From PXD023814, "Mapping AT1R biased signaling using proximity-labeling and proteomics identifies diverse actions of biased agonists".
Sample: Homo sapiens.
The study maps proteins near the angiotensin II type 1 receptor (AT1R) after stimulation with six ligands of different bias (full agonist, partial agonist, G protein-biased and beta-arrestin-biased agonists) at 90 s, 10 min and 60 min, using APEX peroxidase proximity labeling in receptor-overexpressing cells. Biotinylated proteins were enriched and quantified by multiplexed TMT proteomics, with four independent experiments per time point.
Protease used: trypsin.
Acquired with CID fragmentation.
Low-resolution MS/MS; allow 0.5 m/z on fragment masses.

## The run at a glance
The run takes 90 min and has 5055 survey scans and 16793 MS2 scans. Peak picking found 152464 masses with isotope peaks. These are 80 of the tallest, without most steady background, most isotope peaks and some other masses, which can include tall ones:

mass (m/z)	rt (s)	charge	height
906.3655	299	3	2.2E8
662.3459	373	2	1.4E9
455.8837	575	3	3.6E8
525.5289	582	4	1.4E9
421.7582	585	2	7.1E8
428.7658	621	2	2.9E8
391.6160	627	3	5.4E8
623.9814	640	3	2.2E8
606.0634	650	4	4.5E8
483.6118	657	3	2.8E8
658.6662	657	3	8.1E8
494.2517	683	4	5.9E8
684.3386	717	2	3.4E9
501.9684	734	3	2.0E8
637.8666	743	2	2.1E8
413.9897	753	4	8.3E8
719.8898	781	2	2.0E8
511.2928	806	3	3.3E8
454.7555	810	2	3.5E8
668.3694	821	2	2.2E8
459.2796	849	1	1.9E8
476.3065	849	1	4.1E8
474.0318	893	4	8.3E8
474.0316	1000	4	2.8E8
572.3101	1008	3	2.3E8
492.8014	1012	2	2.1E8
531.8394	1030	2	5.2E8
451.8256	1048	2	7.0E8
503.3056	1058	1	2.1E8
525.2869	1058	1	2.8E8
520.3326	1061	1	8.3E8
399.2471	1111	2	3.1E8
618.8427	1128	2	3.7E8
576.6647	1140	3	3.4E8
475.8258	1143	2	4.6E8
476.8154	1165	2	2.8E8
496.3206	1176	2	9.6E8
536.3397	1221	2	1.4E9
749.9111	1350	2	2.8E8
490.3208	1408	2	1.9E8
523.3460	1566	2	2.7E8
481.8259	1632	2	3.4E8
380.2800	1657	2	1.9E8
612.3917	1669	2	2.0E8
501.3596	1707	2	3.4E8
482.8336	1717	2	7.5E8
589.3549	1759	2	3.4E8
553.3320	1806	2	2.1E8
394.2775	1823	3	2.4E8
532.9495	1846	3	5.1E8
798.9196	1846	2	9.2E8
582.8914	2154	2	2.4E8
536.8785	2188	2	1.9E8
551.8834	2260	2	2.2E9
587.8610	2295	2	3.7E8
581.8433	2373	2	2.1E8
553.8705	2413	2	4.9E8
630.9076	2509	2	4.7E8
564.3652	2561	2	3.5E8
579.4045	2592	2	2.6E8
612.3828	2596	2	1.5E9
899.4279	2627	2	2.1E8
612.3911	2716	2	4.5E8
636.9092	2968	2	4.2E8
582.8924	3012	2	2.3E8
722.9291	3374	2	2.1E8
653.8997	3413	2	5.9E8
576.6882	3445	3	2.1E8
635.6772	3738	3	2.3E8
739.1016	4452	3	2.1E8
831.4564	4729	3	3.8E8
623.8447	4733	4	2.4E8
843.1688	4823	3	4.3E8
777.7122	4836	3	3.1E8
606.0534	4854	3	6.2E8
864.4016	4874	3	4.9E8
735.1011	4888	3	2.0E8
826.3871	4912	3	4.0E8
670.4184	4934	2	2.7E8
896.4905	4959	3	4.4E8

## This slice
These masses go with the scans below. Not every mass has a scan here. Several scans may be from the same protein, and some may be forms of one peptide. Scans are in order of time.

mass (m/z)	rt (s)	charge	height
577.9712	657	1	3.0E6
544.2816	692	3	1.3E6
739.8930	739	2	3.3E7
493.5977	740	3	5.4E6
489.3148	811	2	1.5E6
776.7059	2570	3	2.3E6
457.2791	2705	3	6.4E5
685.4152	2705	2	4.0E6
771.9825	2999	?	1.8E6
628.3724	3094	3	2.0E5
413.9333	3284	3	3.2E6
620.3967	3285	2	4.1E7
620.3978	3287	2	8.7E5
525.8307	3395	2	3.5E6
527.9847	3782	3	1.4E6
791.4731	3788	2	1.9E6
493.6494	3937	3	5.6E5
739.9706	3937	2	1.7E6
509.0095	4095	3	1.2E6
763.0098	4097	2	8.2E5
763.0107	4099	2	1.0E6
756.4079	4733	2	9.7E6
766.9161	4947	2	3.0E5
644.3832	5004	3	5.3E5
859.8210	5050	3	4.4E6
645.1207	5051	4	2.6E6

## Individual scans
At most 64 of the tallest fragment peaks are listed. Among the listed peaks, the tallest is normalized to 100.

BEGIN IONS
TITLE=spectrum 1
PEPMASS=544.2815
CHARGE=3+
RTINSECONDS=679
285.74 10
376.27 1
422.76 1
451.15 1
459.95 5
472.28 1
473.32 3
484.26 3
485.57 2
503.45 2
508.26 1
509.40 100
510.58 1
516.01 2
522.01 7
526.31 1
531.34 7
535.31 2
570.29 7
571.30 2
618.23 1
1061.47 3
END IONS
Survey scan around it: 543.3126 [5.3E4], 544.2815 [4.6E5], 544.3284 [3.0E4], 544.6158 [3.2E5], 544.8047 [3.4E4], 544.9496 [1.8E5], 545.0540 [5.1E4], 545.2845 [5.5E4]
Interpreted peaks: y(3) 2+ (285.74); y(1) (376.27); y(2) (473.32); b(7) 2+ (531.34); y(3) (570.29); y(3) 13C (571.30); b(7) (1061.47)
Call: [TMT6plex]-MEQPEGC[Carbamidomethyl]PPK[TMT6plex] - fairly confident

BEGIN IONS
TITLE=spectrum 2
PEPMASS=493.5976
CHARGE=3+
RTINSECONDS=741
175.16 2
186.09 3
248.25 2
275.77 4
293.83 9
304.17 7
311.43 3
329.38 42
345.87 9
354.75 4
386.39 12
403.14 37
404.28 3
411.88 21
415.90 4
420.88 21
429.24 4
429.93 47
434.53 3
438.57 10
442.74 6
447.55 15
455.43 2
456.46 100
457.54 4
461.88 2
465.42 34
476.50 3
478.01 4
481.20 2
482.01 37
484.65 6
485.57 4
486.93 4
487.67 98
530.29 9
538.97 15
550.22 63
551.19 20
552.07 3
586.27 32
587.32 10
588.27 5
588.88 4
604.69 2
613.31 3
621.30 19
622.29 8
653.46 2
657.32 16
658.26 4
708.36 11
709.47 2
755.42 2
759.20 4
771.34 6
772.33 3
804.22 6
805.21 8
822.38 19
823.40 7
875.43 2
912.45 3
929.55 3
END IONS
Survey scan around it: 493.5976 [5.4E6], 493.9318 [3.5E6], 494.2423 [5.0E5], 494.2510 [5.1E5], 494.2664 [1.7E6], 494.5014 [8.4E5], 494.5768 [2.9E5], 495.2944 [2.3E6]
Interpreted peaks: y(1) (175.16); b(3) 2+ (293.83); y(2) (304.17); b(4) 2+ (329.38); y(6)-H2O 2+ (345.87); y(6) 2+ (354.75); b(5) 2+ (386.39); y(3) (403.14); y(3) 13C (404.28); y(7) 2+ (411.88); b(6)-H2O 2+ (420.88); b(6) 2+ (429.93); y(8) 2+ (447.55); b(7)-H2O 2+ (456.46); b(7) 2+ (465.42); precursor-H2O 3+ (487.67); b(8) 2+ (538.97); y(4) (550.22); y(4) 13C (551.19); b(3) (586.27); b(3) 13C (587.32); y(5) (621.30); y(5) 13C (622.29); b(4) (657.32); b(4) 13C (658.26); y(6) (708.36); y(6) 13C (709.47); b(5) (771.34); b(5) 13C (772.33); y(7) (822.38); y(7) 13C (823.40); y(8)-H2O (875.43); b(7)-NH3 (912.45); b(7) (929.55)
Call: [TMT6plex]-EQVANSAFVER - confident

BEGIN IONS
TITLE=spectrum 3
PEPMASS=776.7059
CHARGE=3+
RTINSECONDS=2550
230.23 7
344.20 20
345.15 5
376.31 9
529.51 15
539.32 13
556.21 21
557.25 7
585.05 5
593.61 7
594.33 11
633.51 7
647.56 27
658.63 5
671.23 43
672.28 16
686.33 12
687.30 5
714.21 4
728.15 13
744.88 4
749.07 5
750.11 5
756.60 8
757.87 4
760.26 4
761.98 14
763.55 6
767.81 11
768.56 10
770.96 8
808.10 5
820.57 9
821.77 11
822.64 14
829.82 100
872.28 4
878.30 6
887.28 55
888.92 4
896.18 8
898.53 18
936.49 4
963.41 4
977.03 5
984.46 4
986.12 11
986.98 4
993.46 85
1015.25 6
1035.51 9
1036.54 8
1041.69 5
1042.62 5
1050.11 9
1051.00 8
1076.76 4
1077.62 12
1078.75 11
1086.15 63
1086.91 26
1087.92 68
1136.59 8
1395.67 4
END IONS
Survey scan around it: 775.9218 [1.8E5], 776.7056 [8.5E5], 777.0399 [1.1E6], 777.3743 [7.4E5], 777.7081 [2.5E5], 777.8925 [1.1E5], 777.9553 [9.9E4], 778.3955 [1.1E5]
Interpreted peaks: b(1) (344.20); y(1) (376.31); y(2) (539.32); b(3) (556.21); b(3) 13C (557.25); b(9) 2+ (647.56); b(4) (671.23); b(4) 13C (672.28); y(3) (686.33); y(3) 13C (687.30); y(11)-H2O 2+ (820.57); b(12) 2+ (821.77); y(11) 2+ (829.82); y(5) (872.28); y(12) 2+ (887.28); b(14) 2+ (977.03); y(6) (1035.51)
Call: [TMT6plex]-NPDDITQEEYGEFYK[TMT6plex] plus a sodium ion in place of a proton (+21.982 Da), site not determined - fairly confident

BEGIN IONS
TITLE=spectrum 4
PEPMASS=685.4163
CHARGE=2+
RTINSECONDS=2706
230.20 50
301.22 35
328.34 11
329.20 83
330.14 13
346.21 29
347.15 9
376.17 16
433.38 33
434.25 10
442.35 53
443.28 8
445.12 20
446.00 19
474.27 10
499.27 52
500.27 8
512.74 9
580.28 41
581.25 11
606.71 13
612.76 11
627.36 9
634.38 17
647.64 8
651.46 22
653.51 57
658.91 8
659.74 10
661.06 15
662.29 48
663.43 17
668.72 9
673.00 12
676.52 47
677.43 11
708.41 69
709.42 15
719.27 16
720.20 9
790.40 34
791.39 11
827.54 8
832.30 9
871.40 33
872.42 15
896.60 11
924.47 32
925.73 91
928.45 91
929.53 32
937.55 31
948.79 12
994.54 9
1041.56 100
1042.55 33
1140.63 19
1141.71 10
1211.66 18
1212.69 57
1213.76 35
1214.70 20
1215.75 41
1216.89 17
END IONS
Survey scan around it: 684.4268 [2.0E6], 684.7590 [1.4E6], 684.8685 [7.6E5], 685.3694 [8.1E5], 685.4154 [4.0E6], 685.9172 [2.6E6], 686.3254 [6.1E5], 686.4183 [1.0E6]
Interpreted peaks: a(1) (301.22); b(1) (329.20); y(1) (376.17); y(2) (433.38); y(2) 13C (434.25); b(2) (442.35); b(2) 13C (443.28); b(3) (499.27); b(3) 13C (500.27); y(3) (580.28); y(3) 13C (581.25); y(4)-NH3 or a(4) (634.38); y(4) (651.46); b(4) (662.29); b(4) 13C (663.43); precursor-H2O 2+ (676.52); y(5) (708.41); y(5) 13C (709.42); b(5) (719.27); b(5) 13C (720.20); b(6) (790.40); b(6) 13C (791.39); y(6) (871.40); y(6) 13C (872.42); y(7) (928.45); y(7) 13C (929.53); b(7) (937.55); b(8) (994.54); y(8) (1041.56); y(8) 13C (1042.55)
Call: [TMT6plex]-VLGYGAFGK[TMT6plex] - confident

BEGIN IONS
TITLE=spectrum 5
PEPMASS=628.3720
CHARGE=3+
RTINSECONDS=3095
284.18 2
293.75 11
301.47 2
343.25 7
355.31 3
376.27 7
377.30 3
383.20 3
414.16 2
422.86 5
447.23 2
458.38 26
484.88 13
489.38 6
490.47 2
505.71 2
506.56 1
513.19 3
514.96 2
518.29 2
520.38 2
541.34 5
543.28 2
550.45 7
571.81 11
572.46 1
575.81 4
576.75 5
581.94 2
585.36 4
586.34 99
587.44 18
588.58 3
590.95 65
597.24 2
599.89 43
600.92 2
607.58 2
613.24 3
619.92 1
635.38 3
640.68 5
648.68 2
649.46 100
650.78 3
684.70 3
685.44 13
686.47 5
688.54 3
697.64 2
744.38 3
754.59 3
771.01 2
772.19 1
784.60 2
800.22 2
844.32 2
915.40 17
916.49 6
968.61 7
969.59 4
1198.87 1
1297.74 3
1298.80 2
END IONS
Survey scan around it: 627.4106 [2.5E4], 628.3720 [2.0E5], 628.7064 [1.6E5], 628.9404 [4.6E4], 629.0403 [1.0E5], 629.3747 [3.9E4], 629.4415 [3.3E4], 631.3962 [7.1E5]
Interpreted peaks: y(3) 2+ (293.75); b(1) (343.25); y(1) (376.27); b(5) 2+ (422.86); b(6) 2+ (458.38); y(7) 2+ (484.88); y(2) (489.38); y(2) 13C (490.47); b(8)-H2O 2+ (541.34); b(8) 2+ (550.45); y(3) (586.34); y(3) 13C (587.44); b(9)-H2O 2+ (590.95); b(9) 2+ (599.89); b(10) 2+ (649.46); y(4) (685.44); y(4) 13C (686.47); b(12) 2+ (754.59); y(5) (784.60); b(6) (915.40); b(6) 13C (916.49); y(7) (968.61); y(7) 13C (969.59); b(10) (1297.74); b(10) 13C (1298.80)
Call: [TMT6plex]-LGHC[Carbamidomethyl]FAPSVVPLK[TMT6plex] - confident

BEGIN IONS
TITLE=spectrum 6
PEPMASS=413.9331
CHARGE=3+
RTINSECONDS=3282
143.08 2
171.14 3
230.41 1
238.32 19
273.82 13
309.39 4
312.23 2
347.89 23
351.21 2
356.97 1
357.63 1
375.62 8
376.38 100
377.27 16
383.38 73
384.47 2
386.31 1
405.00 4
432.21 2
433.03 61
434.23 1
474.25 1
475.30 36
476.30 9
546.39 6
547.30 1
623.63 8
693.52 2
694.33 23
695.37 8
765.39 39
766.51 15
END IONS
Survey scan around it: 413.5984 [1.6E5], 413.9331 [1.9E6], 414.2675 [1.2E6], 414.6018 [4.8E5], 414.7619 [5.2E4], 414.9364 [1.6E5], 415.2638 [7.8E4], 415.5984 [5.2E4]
Interpreted peaks: y(2) 2+ (238.32); y(3) 2+ (273.82); y(4) 2+ (309.39); b(4) 2+ (347.89); y(1) (376.38); b(6) 2+ (433.03); y(2) (475.30); y(3) (546.39); y(3) 13C (547.30); b(3) (623.63); b(4) (694.33); b(4) 13C (695.37); b(5) (765.39); b(5) 13C (766.51)
Call: [TMT6plex]-FVFAAVK[TMT6plex] - confident

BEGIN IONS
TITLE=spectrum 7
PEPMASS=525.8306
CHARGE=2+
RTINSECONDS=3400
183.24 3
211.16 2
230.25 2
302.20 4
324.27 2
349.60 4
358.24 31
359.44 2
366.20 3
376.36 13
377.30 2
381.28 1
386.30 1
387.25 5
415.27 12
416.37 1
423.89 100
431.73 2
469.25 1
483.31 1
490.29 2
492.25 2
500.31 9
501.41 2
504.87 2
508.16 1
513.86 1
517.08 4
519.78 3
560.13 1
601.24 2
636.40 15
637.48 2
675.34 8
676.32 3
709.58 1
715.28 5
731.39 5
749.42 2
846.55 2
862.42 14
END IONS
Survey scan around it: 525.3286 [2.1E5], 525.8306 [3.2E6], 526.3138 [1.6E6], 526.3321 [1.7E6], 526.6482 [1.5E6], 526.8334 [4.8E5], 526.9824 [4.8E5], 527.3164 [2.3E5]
Interpreted peaks: nothing assigned
Call: unidentified

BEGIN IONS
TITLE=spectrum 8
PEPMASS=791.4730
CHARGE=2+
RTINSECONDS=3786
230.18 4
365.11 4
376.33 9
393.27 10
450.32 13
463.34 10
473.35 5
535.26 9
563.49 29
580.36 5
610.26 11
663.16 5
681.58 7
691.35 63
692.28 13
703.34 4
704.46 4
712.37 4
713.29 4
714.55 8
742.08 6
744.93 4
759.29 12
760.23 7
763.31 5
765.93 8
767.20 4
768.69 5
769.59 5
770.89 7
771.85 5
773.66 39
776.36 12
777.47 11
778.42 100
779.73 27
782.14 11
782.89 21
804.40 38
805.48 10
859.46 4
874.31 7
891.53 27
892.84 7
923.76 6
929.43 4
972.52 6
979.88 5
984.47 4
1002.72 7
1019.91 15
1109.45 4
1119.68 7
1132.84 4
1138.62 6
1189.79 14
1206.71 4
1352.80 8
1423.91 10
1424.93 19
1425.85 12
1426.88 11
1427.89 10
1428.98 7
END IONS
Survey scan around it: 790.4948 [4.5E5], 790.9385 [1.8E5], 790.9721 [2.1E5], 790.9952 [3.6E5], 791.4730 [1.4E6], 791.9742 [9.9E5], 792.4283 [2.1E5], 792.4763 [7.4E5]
Interpreted peaks: y(1) (376.33); b(1) (393.27); b(2) (450.32); y(2) (463.34); a(3) (535.26); b(3) (563.49); y(3) (610.26); y(4) (681.58); b(4) (691.35); b(4) 13C (692.28); y(5) (778.42); b(5) (804.40); b(5) 13C (805.48); y(6) (891.53); b(7) (972.52); y(7)-NH3 (1002.72); y(7) (1019.91); b(8) (1119.68); y(8) (1132.84); y(9) (1189.79); b(9) (1206.71)
Call: [TMT6plex]-YGLQLPAFSK[TMT6plex] - confident

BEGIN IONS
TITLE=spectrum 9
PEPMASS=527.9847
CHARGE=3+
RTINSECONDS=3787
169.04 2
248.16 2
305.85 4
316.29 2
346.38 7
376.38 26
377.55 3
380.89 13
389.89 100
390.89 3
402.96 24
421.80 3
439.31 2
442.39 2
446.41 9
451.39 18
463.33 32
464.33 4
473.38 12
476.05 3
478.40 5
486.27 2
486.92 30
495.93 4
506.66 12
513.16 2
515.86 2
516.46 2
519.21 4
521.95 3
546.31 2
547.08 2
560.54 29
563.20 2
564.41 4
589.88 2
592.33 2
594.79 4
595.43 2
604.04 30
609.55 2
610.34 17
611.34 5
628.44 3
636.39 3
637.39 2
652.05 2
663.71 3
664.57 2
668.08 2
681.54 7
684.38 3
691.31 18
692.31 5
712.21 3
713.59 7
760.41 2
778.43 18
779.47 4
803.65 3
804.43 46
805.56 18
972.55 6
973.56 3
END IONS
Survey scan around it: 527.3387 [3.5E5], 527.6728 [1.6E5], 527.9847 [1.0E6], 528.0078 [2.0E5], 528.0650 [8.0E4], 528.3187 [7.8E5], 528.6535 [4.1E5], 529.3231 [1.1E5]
The same neutral mass as scan 8, in a different charge state and at about the same time. Recurring here: scan 8's b(4), b(5), b(7), y(1), y(2), y(3) and y(5).
Interpreted peaks: y(1) (376.38); y(1) 13C (377.55); y(5)-H2O 2+ (380.89); y(5) 2+ (389.89); b(5) 2+ (402.96); y(6) 2+ (446.41); b(6) 2+ (451.39); y(2) (463.33); y(2) 13C (464.33); b(7) 2+ (486.92); b(8) 2+ (560.54); b(9) 2+ (604.04); y(3) (610.34); y(3) 13C (611.34); b(4) (691.31); b(4) 13C (692.31); y(5)-H2O (760.41); y(5) (778.43); y(5) 13C (779.47); b(5) (804.43); b(5) 13C (805.56); b(7) (972.55); b(7) 13C (973.56)
Call: [TMT6plex]-YGLQLPAFSK[TMT6plex] - confident

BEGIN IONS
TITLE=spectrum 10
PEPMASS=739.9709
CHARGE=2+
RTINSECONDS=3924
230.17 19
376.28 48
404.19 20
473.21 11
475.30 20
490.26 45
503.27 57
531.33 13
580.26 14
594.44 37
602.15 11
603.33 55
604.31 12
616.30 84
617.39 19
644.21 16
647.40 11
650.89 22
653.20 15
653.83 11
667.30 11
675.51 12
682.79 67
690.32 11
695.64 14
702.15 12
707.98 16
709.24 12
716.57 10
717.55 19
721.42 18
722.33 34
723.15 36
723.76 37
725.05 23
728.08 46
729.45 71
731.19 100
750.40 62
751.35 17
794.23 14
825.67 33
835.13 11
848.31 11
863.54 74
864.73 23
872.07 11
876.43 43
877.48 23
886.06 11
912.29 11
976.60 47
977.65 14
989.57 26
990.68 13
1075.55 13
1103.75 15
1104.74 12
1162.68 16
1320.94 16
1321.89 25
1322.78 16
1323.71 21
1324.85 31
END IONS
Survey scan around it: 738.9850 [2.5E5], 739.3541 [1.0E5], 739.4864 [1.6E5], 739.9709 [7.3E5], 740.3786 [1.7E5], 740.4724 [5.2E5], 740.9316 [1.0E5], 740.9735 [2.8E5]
Interpreted peaks: y(1) or a(2) (376.28); b(2) (404.19); y(2)-NH3 (473.21); a(3) (475.30); y(2) (490.26); b(3) (503.27); y(3) (603.33); y(3) 13C (604.31); b(4) (616.30); b(4) 13C (617.39); b(5) (729.45); precursor-H2O 2+ (731.19); y(4) (750.40); y(4) 13C (751.35); y(5) (863.54); y(5) 13C (864.73); b(6) (876.43); b(6) 13C (877.48); y(6) (976.60); y(6) 13C (977.65); b(7) (989.57); b(7) 13C (990.68); y(7) or a(8) (1075.55); b(8) (1103.75); b(8) 13C (1104.74); y(8) (1162.68)
Call: [TMT6plex]-SSVILFLNK[TMT6plex] - confident

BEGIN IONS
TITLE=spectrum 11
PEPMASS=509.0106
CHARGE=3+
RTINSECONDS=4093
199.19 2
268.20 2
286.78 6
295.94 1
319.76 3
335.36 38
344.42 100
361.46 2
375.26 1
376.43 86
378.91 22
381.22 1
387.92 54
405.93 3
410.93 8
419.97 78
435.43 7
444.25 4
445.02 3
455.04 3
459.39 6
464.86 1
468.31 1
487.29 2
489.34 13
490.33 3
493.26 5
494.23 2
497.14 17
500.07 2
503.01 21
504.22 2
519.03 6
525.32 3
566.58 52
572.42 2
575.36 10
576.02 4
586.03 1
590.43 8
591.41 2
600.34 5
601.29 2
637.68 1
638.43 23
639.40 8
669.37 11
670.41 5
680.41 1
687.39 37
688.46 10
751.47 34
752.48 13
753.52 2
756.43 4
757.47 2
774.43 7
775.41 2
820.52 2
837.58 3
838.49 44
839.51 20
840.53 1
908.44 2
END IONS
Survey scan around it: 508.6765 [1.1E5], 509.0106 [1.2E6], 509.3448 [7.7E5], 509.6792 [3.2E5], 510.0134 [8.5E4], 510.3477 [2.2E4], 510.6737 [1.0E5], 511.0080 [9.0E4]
Interpreted peaks: y(4) 2+ (344.42); b(5) 2+ (376.43); y(5)-H2O 2+ (378.91); y(5) 2+ (387.92); b(6)-H2O 2+ (410.93); b(6) 2+ (419.97); y(6) 2+ (444.25); b(7)-H2O 2+ (459.39); y(2) (489.34); y(2) 13C (490.33); precursor-H2O 3+ (503.01); b(8) 2+ (519.03); b(3) (525.32); b(9)-H2O 2+ (566.58); b(9) 2+ (575.36); y(3) (590.43); y(3) 13C (591.41); b(4) (638.43); b(4) 13C (639.40); y(4)-H2O (669.37); y(4) (687.39); y(4) 13C (688.46); b(5) (751.47); b(5) 13C (752.48); y(5)-H2O (756.43); y(5)-H2O 13C (757.47); y(5) (774.43); y(5) 13C (775.41); b(6) (838.49); b(6) 13C (839.51)
Call: [TMT6plex]-VPVLISPTLK[TMT6plex] - confident

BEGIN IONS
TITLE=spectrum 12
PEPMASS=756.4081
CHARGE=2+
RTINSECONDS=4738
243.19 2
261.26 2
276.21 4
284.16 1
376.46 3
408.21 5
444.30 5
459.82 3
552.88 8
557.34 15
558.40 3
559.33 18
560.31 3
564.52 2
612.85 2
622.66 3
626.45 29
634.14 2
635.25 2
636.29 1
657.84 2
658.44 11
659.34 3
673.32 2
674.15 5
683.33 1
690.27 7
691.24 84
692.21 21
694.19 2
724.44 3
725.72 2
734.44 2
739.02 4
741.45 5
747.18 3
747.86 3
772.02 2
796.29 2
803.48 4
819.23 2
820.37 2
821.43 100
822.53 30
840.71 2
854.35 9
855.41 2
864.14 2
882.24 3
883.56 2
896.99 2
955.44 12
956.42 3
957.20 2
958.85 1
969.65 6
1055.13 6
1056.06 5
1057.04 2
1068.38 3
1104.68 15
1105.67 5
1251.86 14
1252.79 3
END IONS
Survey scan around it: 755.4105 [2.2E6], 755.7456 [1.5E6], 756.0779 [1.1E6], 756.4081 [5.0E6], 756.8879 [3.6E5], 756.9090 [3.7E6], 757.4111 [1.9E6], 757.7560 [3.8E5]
Interpreted peaks: y(3) (408.21); b(2) (444.30); b(3) (557.34); b(3) 13C (558.40); b(4) (658.44); b(4) 13C (659.34); y(5) (691.24); y(5) 13C (692.21); b(5)-H2O (803.48); b(5) (821.43); b(5) 13C (822.53); y(6) (854.35); y(6) 13C (855.41); y(7) (955.44); y(7) 13C (956.42); y(8) (1068.38); b(7) (1104.68); b(7) 13C (1105.67); b(8) (1251.86); b(8) 13C (1252.79)
Call: [TMT6plex]-TIITYPWFQN - confident

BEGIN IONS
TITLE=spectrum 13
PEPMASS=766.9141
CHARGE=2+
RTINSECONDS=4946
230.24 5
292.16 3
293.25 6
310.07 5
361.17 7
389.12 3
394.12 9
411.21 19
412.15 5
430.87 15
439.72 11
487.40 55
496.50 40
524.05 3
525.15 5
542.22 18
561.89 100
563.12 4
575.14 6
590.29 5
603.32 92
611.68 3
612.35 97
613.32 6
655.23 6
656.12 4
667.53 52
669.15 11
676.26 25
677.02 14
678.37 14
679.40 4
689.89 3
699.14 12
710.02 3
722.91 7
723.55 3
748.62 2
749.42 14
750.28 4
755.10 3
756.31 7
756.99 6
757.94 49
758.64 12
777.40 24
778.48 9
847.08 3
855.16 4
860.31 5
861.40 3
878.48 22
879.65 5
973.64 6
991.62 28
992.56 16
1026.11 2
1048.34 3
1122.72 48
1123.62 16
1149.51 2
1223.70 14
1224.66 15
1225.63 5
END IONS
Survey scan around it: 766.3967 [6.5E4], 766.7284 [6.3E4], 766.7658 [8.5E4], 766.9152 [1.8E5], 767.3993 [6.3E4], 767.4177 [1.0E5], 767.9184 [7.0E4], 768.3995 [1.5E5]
Interpreted peaks: y(2)-H2O (292.16); y(2) (310.07); y(3)-NH3 (394.12); y(3) (411.21); y(3) 13C (412.15); y(4)-NH3 (525.15); y(4) (542.22); y(5) (655.23); y(5) 13C (656.12); b(4) (678.37); b(4) 13C (679.40); y(6) (756.31); precursor-H2O 2+ (757.94); b(5) (777.40); b(5) 13C (778.48); b(6) (878.48); b(6) 13C (879.65); b(7)-H2O (973.64); b(7) (991.62); b(7) 13C (992.56); b(8) (1122.72); b(8) 13C (1123.62); b(9) (1223.70)
Call: [TMT6plex]-YTALVTLMTQY - confident

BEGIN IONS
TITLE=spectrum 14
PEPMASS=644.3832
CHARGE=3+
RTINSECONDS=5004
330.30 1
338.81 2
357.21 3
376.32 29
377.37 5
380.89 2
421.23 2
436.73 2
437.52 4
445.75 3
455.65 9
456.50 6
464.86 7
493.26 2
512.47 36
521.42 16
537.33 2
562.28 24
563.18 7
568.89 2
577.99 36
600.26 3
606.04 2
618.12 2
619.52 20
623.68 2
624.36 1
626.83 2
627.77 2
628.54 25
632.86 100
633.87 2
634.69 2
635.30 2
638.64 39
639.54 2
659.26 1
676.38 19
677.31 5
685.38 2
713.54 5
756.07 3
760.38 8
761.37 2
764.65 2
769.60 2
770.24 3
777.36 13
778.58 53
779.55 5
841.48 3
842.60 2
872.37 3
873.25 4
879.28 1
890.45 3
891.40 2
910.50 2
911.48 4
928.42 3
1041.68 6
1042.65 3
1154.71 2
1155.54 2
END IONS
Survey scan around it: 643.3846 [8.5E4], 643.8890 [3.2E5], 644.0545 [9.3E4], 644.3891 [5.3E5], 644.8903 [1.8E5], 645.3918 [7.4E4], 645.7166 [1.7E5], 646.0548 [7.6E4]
Interpreted peaks: y(1) (376.32); y(1) 13C (377.37); y(5) 2+ (445.75); b(6)-H2O 2+ (455.65); b(6) 2+ (464.86); b(7)-H2O 2+ (512.47); b(7) 2+ (521.42); y(2) (562.28); y(2) 13C (563.18); b(8) 2+ (577.99); b(3) (600.26); b(9)-H2O 2+ (619.52); b(9) 2+ (628.54); precursor-H2O 3+ (638.64); y(3) (676.38); y(3) 13C (677.31); b(4) (713.54); y(4)-NH3 (760.38); y(4)-NH3 13C (761.37); y(4) (777.36); b(11) 2+ (778.58); b(5) (841.48); b(5) 13C (842.60); y(5) (890.45); y(5) 13C (891.40); b(6)-H2O (910.50); b(6) (928.42); b(7) (1041.68); b(7) 13C (1042.65); b(8) (1154.71); b(8) 13C (1155.54)
Call: [TMT6plex]-LQEIQSLLTNWK[TMT6plex] - confident

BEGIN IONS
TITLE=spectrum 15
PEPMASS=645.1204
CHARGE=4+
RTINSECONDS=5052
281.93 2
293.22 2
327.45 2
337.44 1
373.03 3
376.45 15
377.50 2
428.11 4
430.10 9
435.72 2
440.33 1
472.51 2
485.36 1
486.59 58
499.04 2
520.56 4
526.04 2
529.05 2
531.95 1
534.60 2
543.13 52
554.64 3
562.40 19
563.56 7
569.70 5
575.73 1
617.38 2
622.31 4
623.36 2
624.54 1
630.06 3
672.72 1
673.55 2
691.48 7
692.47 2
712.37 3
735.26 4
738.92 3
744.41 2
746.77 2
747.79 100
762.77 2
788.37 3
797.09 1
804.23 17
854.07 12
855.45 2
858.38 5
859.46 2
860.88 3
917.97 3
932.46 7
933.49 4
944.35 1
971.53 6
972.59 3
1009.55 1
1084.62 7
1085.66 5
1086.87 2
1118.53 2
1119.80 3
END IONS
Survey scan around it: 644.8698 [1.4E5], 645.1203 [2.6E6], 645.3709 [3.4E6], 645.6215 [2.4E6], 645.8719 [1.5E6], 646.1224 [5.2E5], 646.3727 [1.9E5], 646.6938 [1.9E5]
Interpreted peaks: y(1) (376.45); y(1) 13C (377.50); b(6) 2+ (430.10); b(7) 2+ (486.59); b(8) 2+ (543.13); y(2) (562.40); y(2) 13C (563.56); y(3) (691.48); y(3) 13C (692.47); b(5) (744.41); y(10) 2+ (747.79); y(11) 2+ (804.23); b(6) (858.38); b(6) 13C (859.46); b(7) (971.53); b(7) 13C (972.59); b(8) (1084.62); b(8) 13C (1085.66)
Call: [TMT6plex]-LAAC[Carbamidomethyl]VNLIPQITSIYEWK[TMT6plex] - confident

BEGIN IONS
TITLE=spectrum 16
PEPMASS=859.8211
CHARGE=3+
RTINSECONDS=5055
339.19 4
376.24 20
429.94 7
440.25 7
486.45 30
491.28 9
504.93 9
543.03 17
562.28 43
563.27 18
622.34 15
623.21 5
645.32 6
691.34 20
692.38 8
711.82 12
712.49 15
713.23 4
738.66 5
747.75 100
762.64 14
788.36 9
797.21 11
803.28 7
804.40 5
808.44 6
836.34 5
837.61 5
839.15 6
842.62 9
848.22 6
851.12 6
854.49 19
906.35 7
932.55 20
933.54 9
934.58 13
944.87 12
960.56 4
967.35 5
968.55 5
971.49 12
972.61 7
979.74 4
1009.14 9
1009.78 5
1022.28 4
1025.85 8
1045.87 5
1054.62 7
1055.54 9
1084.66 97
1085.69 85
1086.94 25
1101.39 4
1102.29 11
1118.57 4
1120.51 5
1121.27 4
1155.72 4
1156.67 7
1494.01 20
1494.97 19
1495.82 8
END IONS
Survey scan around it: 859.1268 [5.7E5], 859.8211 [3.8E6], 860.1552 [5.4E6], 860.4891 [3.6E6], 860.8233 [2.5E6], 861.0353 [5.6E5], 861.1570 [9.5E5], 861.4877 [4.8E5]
The same neutral mass as scan 15, at another charge and at about the same time. Shared peaks include scan 15's b(7), b(7) 2+, b(8), b(8) 2+, y(1), y(2), y(3) and y(10) 2+.
Interpreted peaks: y(1) (376.24); b(7) 2+ (486.45); b(8) 2+ (543.03); y(2) (562.28); y(2) 13C (563.27); b(4) (645.32); y(3) (691.34); y(3) 13C (692.38); b(11) 2+ (711.82); y(10) 2+ (747.75); b(12) 2+ (762.64); b(13)-H2O 2+ (797.21); y(4)-H2O (836.34); y(4) (854.49); b(7) (971.49); b(7) 13C (972.61); y(6) (1054.62); b(8) (1084.66); y(17) 2+ (1118.57); y(7) (1155.72)
Call: [TMT6plex]-LAAC[Carbamidomethyl]VNLIPQITSIYEWK[TMT6plex] - confident

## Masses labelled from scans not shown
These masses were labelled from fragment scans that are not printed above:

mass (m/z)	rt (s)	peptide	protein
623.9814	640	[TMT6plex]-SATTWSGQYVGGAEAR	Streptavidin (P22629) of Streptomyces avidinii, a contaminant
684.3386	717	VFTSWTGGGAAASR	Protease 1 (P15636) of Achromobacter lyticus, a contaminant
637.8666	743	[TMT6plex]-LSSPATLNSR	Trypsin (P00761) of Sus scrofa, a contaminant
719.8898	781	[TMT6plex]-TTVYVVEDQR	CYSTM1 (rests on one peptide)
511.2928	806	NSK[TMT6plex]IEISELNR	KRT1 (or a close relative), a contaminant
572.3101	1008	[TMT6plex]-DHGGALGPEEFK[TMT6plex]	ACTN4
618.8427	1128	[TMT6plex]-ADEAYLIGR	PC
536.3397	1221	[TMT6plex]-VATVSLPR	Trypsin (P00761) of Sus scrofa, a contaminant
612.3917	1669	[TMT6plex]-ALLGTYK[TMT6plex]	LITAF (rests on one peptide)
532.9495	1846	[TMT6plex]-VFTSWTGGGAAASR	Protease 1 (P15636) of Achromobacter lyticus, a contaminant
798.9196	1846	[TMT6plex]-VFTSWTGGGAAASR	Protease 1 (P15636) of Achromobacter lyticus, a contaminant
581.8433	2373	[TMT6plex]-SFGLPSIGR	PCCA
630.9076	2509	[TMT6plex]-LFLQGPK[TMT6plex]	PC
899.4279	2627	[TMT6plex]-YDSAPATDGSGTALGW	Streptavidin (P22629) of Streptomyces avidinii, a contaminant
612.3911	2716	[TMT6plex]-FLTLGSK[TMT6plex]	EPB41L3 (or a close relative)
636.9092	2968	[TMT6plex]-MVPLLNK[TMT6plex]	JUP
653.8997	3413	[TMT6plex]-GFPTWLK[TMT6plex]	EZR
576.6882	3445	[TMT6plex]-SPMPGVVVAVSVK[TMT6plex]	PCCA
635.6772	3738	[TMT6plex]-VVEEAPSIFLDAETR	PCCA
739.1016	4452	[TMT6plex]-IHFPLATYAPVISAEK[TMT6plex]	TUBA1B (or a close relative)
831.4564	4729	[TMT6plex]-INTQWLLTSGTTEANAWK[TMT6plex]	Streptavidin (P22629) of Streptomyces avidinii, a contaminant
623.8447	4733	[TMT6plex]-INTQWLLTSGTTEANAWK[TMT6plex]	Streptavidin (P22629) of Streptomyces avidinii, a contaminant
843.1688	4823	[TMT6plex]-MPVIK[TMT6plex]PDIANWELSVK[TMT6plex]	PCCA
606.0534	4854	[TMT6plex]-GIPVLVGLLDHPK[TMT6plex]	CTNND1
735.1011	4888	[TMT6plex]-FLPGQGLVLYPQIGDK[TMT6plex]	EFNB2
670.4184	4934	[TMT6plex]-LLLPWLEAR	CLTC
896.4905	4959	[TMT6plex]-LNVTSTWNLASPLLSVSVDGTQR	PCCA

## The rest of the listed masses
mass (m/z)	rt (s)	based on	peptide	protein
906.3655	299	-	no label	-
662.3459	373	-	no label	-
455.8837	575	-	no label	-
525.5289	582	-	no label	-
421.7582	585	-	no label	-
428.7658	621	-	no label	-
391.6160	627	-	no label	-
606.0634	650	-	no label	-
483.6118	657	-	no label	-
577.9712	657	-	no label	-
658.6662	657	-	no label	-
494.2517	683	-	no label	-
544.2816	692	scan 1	[TMT6plex]-MEQPEGC[Carbamidomethyl]PPK[TMT6plex]	ABL2
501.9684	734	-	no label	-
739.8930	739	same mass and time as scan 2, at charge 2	[TMT6plex]-EQVANSAFVER	HSP90AB1 (or a close relative)
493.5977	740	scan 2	[TMT6plex]-EQVANSAFVER	HSP90AB1 (or a close relative)
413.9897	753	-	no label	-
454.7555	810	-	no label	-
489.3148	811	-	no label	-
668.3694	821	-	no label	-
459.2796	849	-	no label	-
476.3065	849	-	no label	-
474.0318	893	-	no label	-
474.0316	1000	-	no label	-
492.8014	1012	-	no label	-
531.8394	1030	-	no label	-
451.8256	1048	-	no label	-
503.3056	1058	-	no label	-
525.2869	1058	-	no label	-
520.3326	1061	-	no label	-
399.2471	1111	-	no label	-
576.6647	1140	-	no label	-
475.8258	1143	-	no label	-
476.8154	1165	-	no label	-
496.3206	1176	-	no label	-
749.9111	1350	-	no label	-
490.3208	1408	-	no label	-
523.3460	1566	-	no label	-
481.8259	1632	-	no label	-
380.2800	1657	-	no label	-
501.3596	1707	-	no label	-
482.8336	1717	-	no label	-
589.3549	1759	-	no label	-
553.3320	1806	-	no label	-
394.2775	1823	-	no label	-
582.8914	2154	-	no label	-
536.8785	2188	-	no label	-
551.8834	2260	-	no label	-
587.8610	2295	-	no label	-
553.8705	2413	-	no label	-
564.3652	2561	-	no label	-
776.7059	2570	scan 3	[TMT6plex]-NPDDITQEEYGEFYK[TMT6plex] plus a sodium ion in place of a proton (+21.982 Da), site not determined	HSP90AB1
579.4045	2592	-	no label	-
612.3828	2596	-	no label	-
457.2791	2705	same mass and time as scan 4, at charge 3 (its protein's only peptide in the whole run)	[TMT6plex]-VLGYGAFGK[TMT6plex]	FLT4 (rests on one peptide)
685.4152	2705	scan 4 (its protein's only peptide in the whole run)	[TMT6plex]-VLGYGAFGK[TMT6plex]	FLT4 (rests on one peptide)
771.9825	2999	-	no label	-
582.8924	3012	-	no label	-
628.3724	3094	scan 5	[TMT6plex]-LGHC[Carbamidomethyl]FAPSVVPLK[TMT6plex]	IQGAP3
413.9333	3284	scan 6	[TMT6plex]-FVFAAVK[TMT6plex]	GNA11 (or a close relative)
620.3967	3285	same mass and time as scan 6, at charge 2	[TMT6plex]-FVFAAVK[TMT6plex]	GNA11 (or a close relative)
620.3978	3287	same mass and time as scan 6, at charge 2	[TMT6plex]-FVFAAVK[TMT6plex]	GNA11 (or a close relative)
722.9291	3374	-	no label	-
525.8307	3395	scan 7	no label	-
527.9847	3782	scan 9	[TMT6plex]-YGLQLPAFSK[TMT6plex]	IQGAP3
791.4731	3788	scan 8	[TMT6plex]-YGLQLPAFSK[TMT6plex]	IQGAP3
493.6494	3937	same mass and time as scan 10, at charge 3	[TMT6plex]-SSVILFLNK[TMT6plex]	GNA11 (or a close relative)
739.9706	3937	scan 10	[TMT6plex]-SSVILFLNK[TMT6plex]	GNA11 (or a close relative)
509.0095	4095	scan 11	[TMT6plex]-VPVLISPTLK[TMT6plex]	ABL2
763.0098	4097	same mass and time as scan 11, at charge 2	[TMT6plex]-VPVLISPTLK[TMT6plex]	ABL2
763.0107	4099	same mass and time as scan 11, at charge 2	[TMT6plex]-VPVLISPTLK[TMT6plex]	ABL2
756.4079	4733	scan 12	[TMT6plex]-TIITYPWFQN	GNA11 (or a close relative)
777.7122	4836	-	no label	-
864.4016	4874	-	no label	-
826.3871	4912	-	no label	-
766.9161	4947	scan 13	[TMT6plex]-YTALVTLMTQY	DST
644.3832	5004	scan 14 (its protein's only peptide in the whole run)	[TMT6plex]-LQEIQSLLTNWK[TMT6plex]	PLEKHG1 (rests on one peptide)
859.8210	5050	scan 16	[TMT6plex]-LAAC[Carbamidomethyl]VNLIPQITSIYEWK[TMT6plex]	CUTA
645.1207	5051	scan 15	[TMT6plex]-LAAC[Carbamidomethyl]VNLIPQITSIYEWK[TMT6plex]	CUTA

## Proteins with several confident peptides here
- Scans 1 and 11: 2 peptides of Tyrosine-protein kinase ABL2 (ABL2, P42684). These scans cover residues 504-513 and 931-940 of its 1182 residues.
- Scans 2 and 3: 2 peptides of Heat shock protein HSP 90-beta (HSP90AB1, P08238). These scans cover residues 292-306 and 492-502 of its 724 residues. 1 of the peptides could also come from a close relative.
- Scans 5, 8 and 9: 2 peptides of Ras GTPase-activating-like protein IQGAP3 (IQGAP3, Q86VI3). These scans cover residues 71-83 and 182-191 of its 1631 residues.
- Scans 6, 10 and 12: 3 peptides of Guanine nucleotide-binding protein subunit alpha-11 (GNA11, P29992). These scans cover residues 257-275 and 339-345 of its 359 residues. Each could also come from a close relative.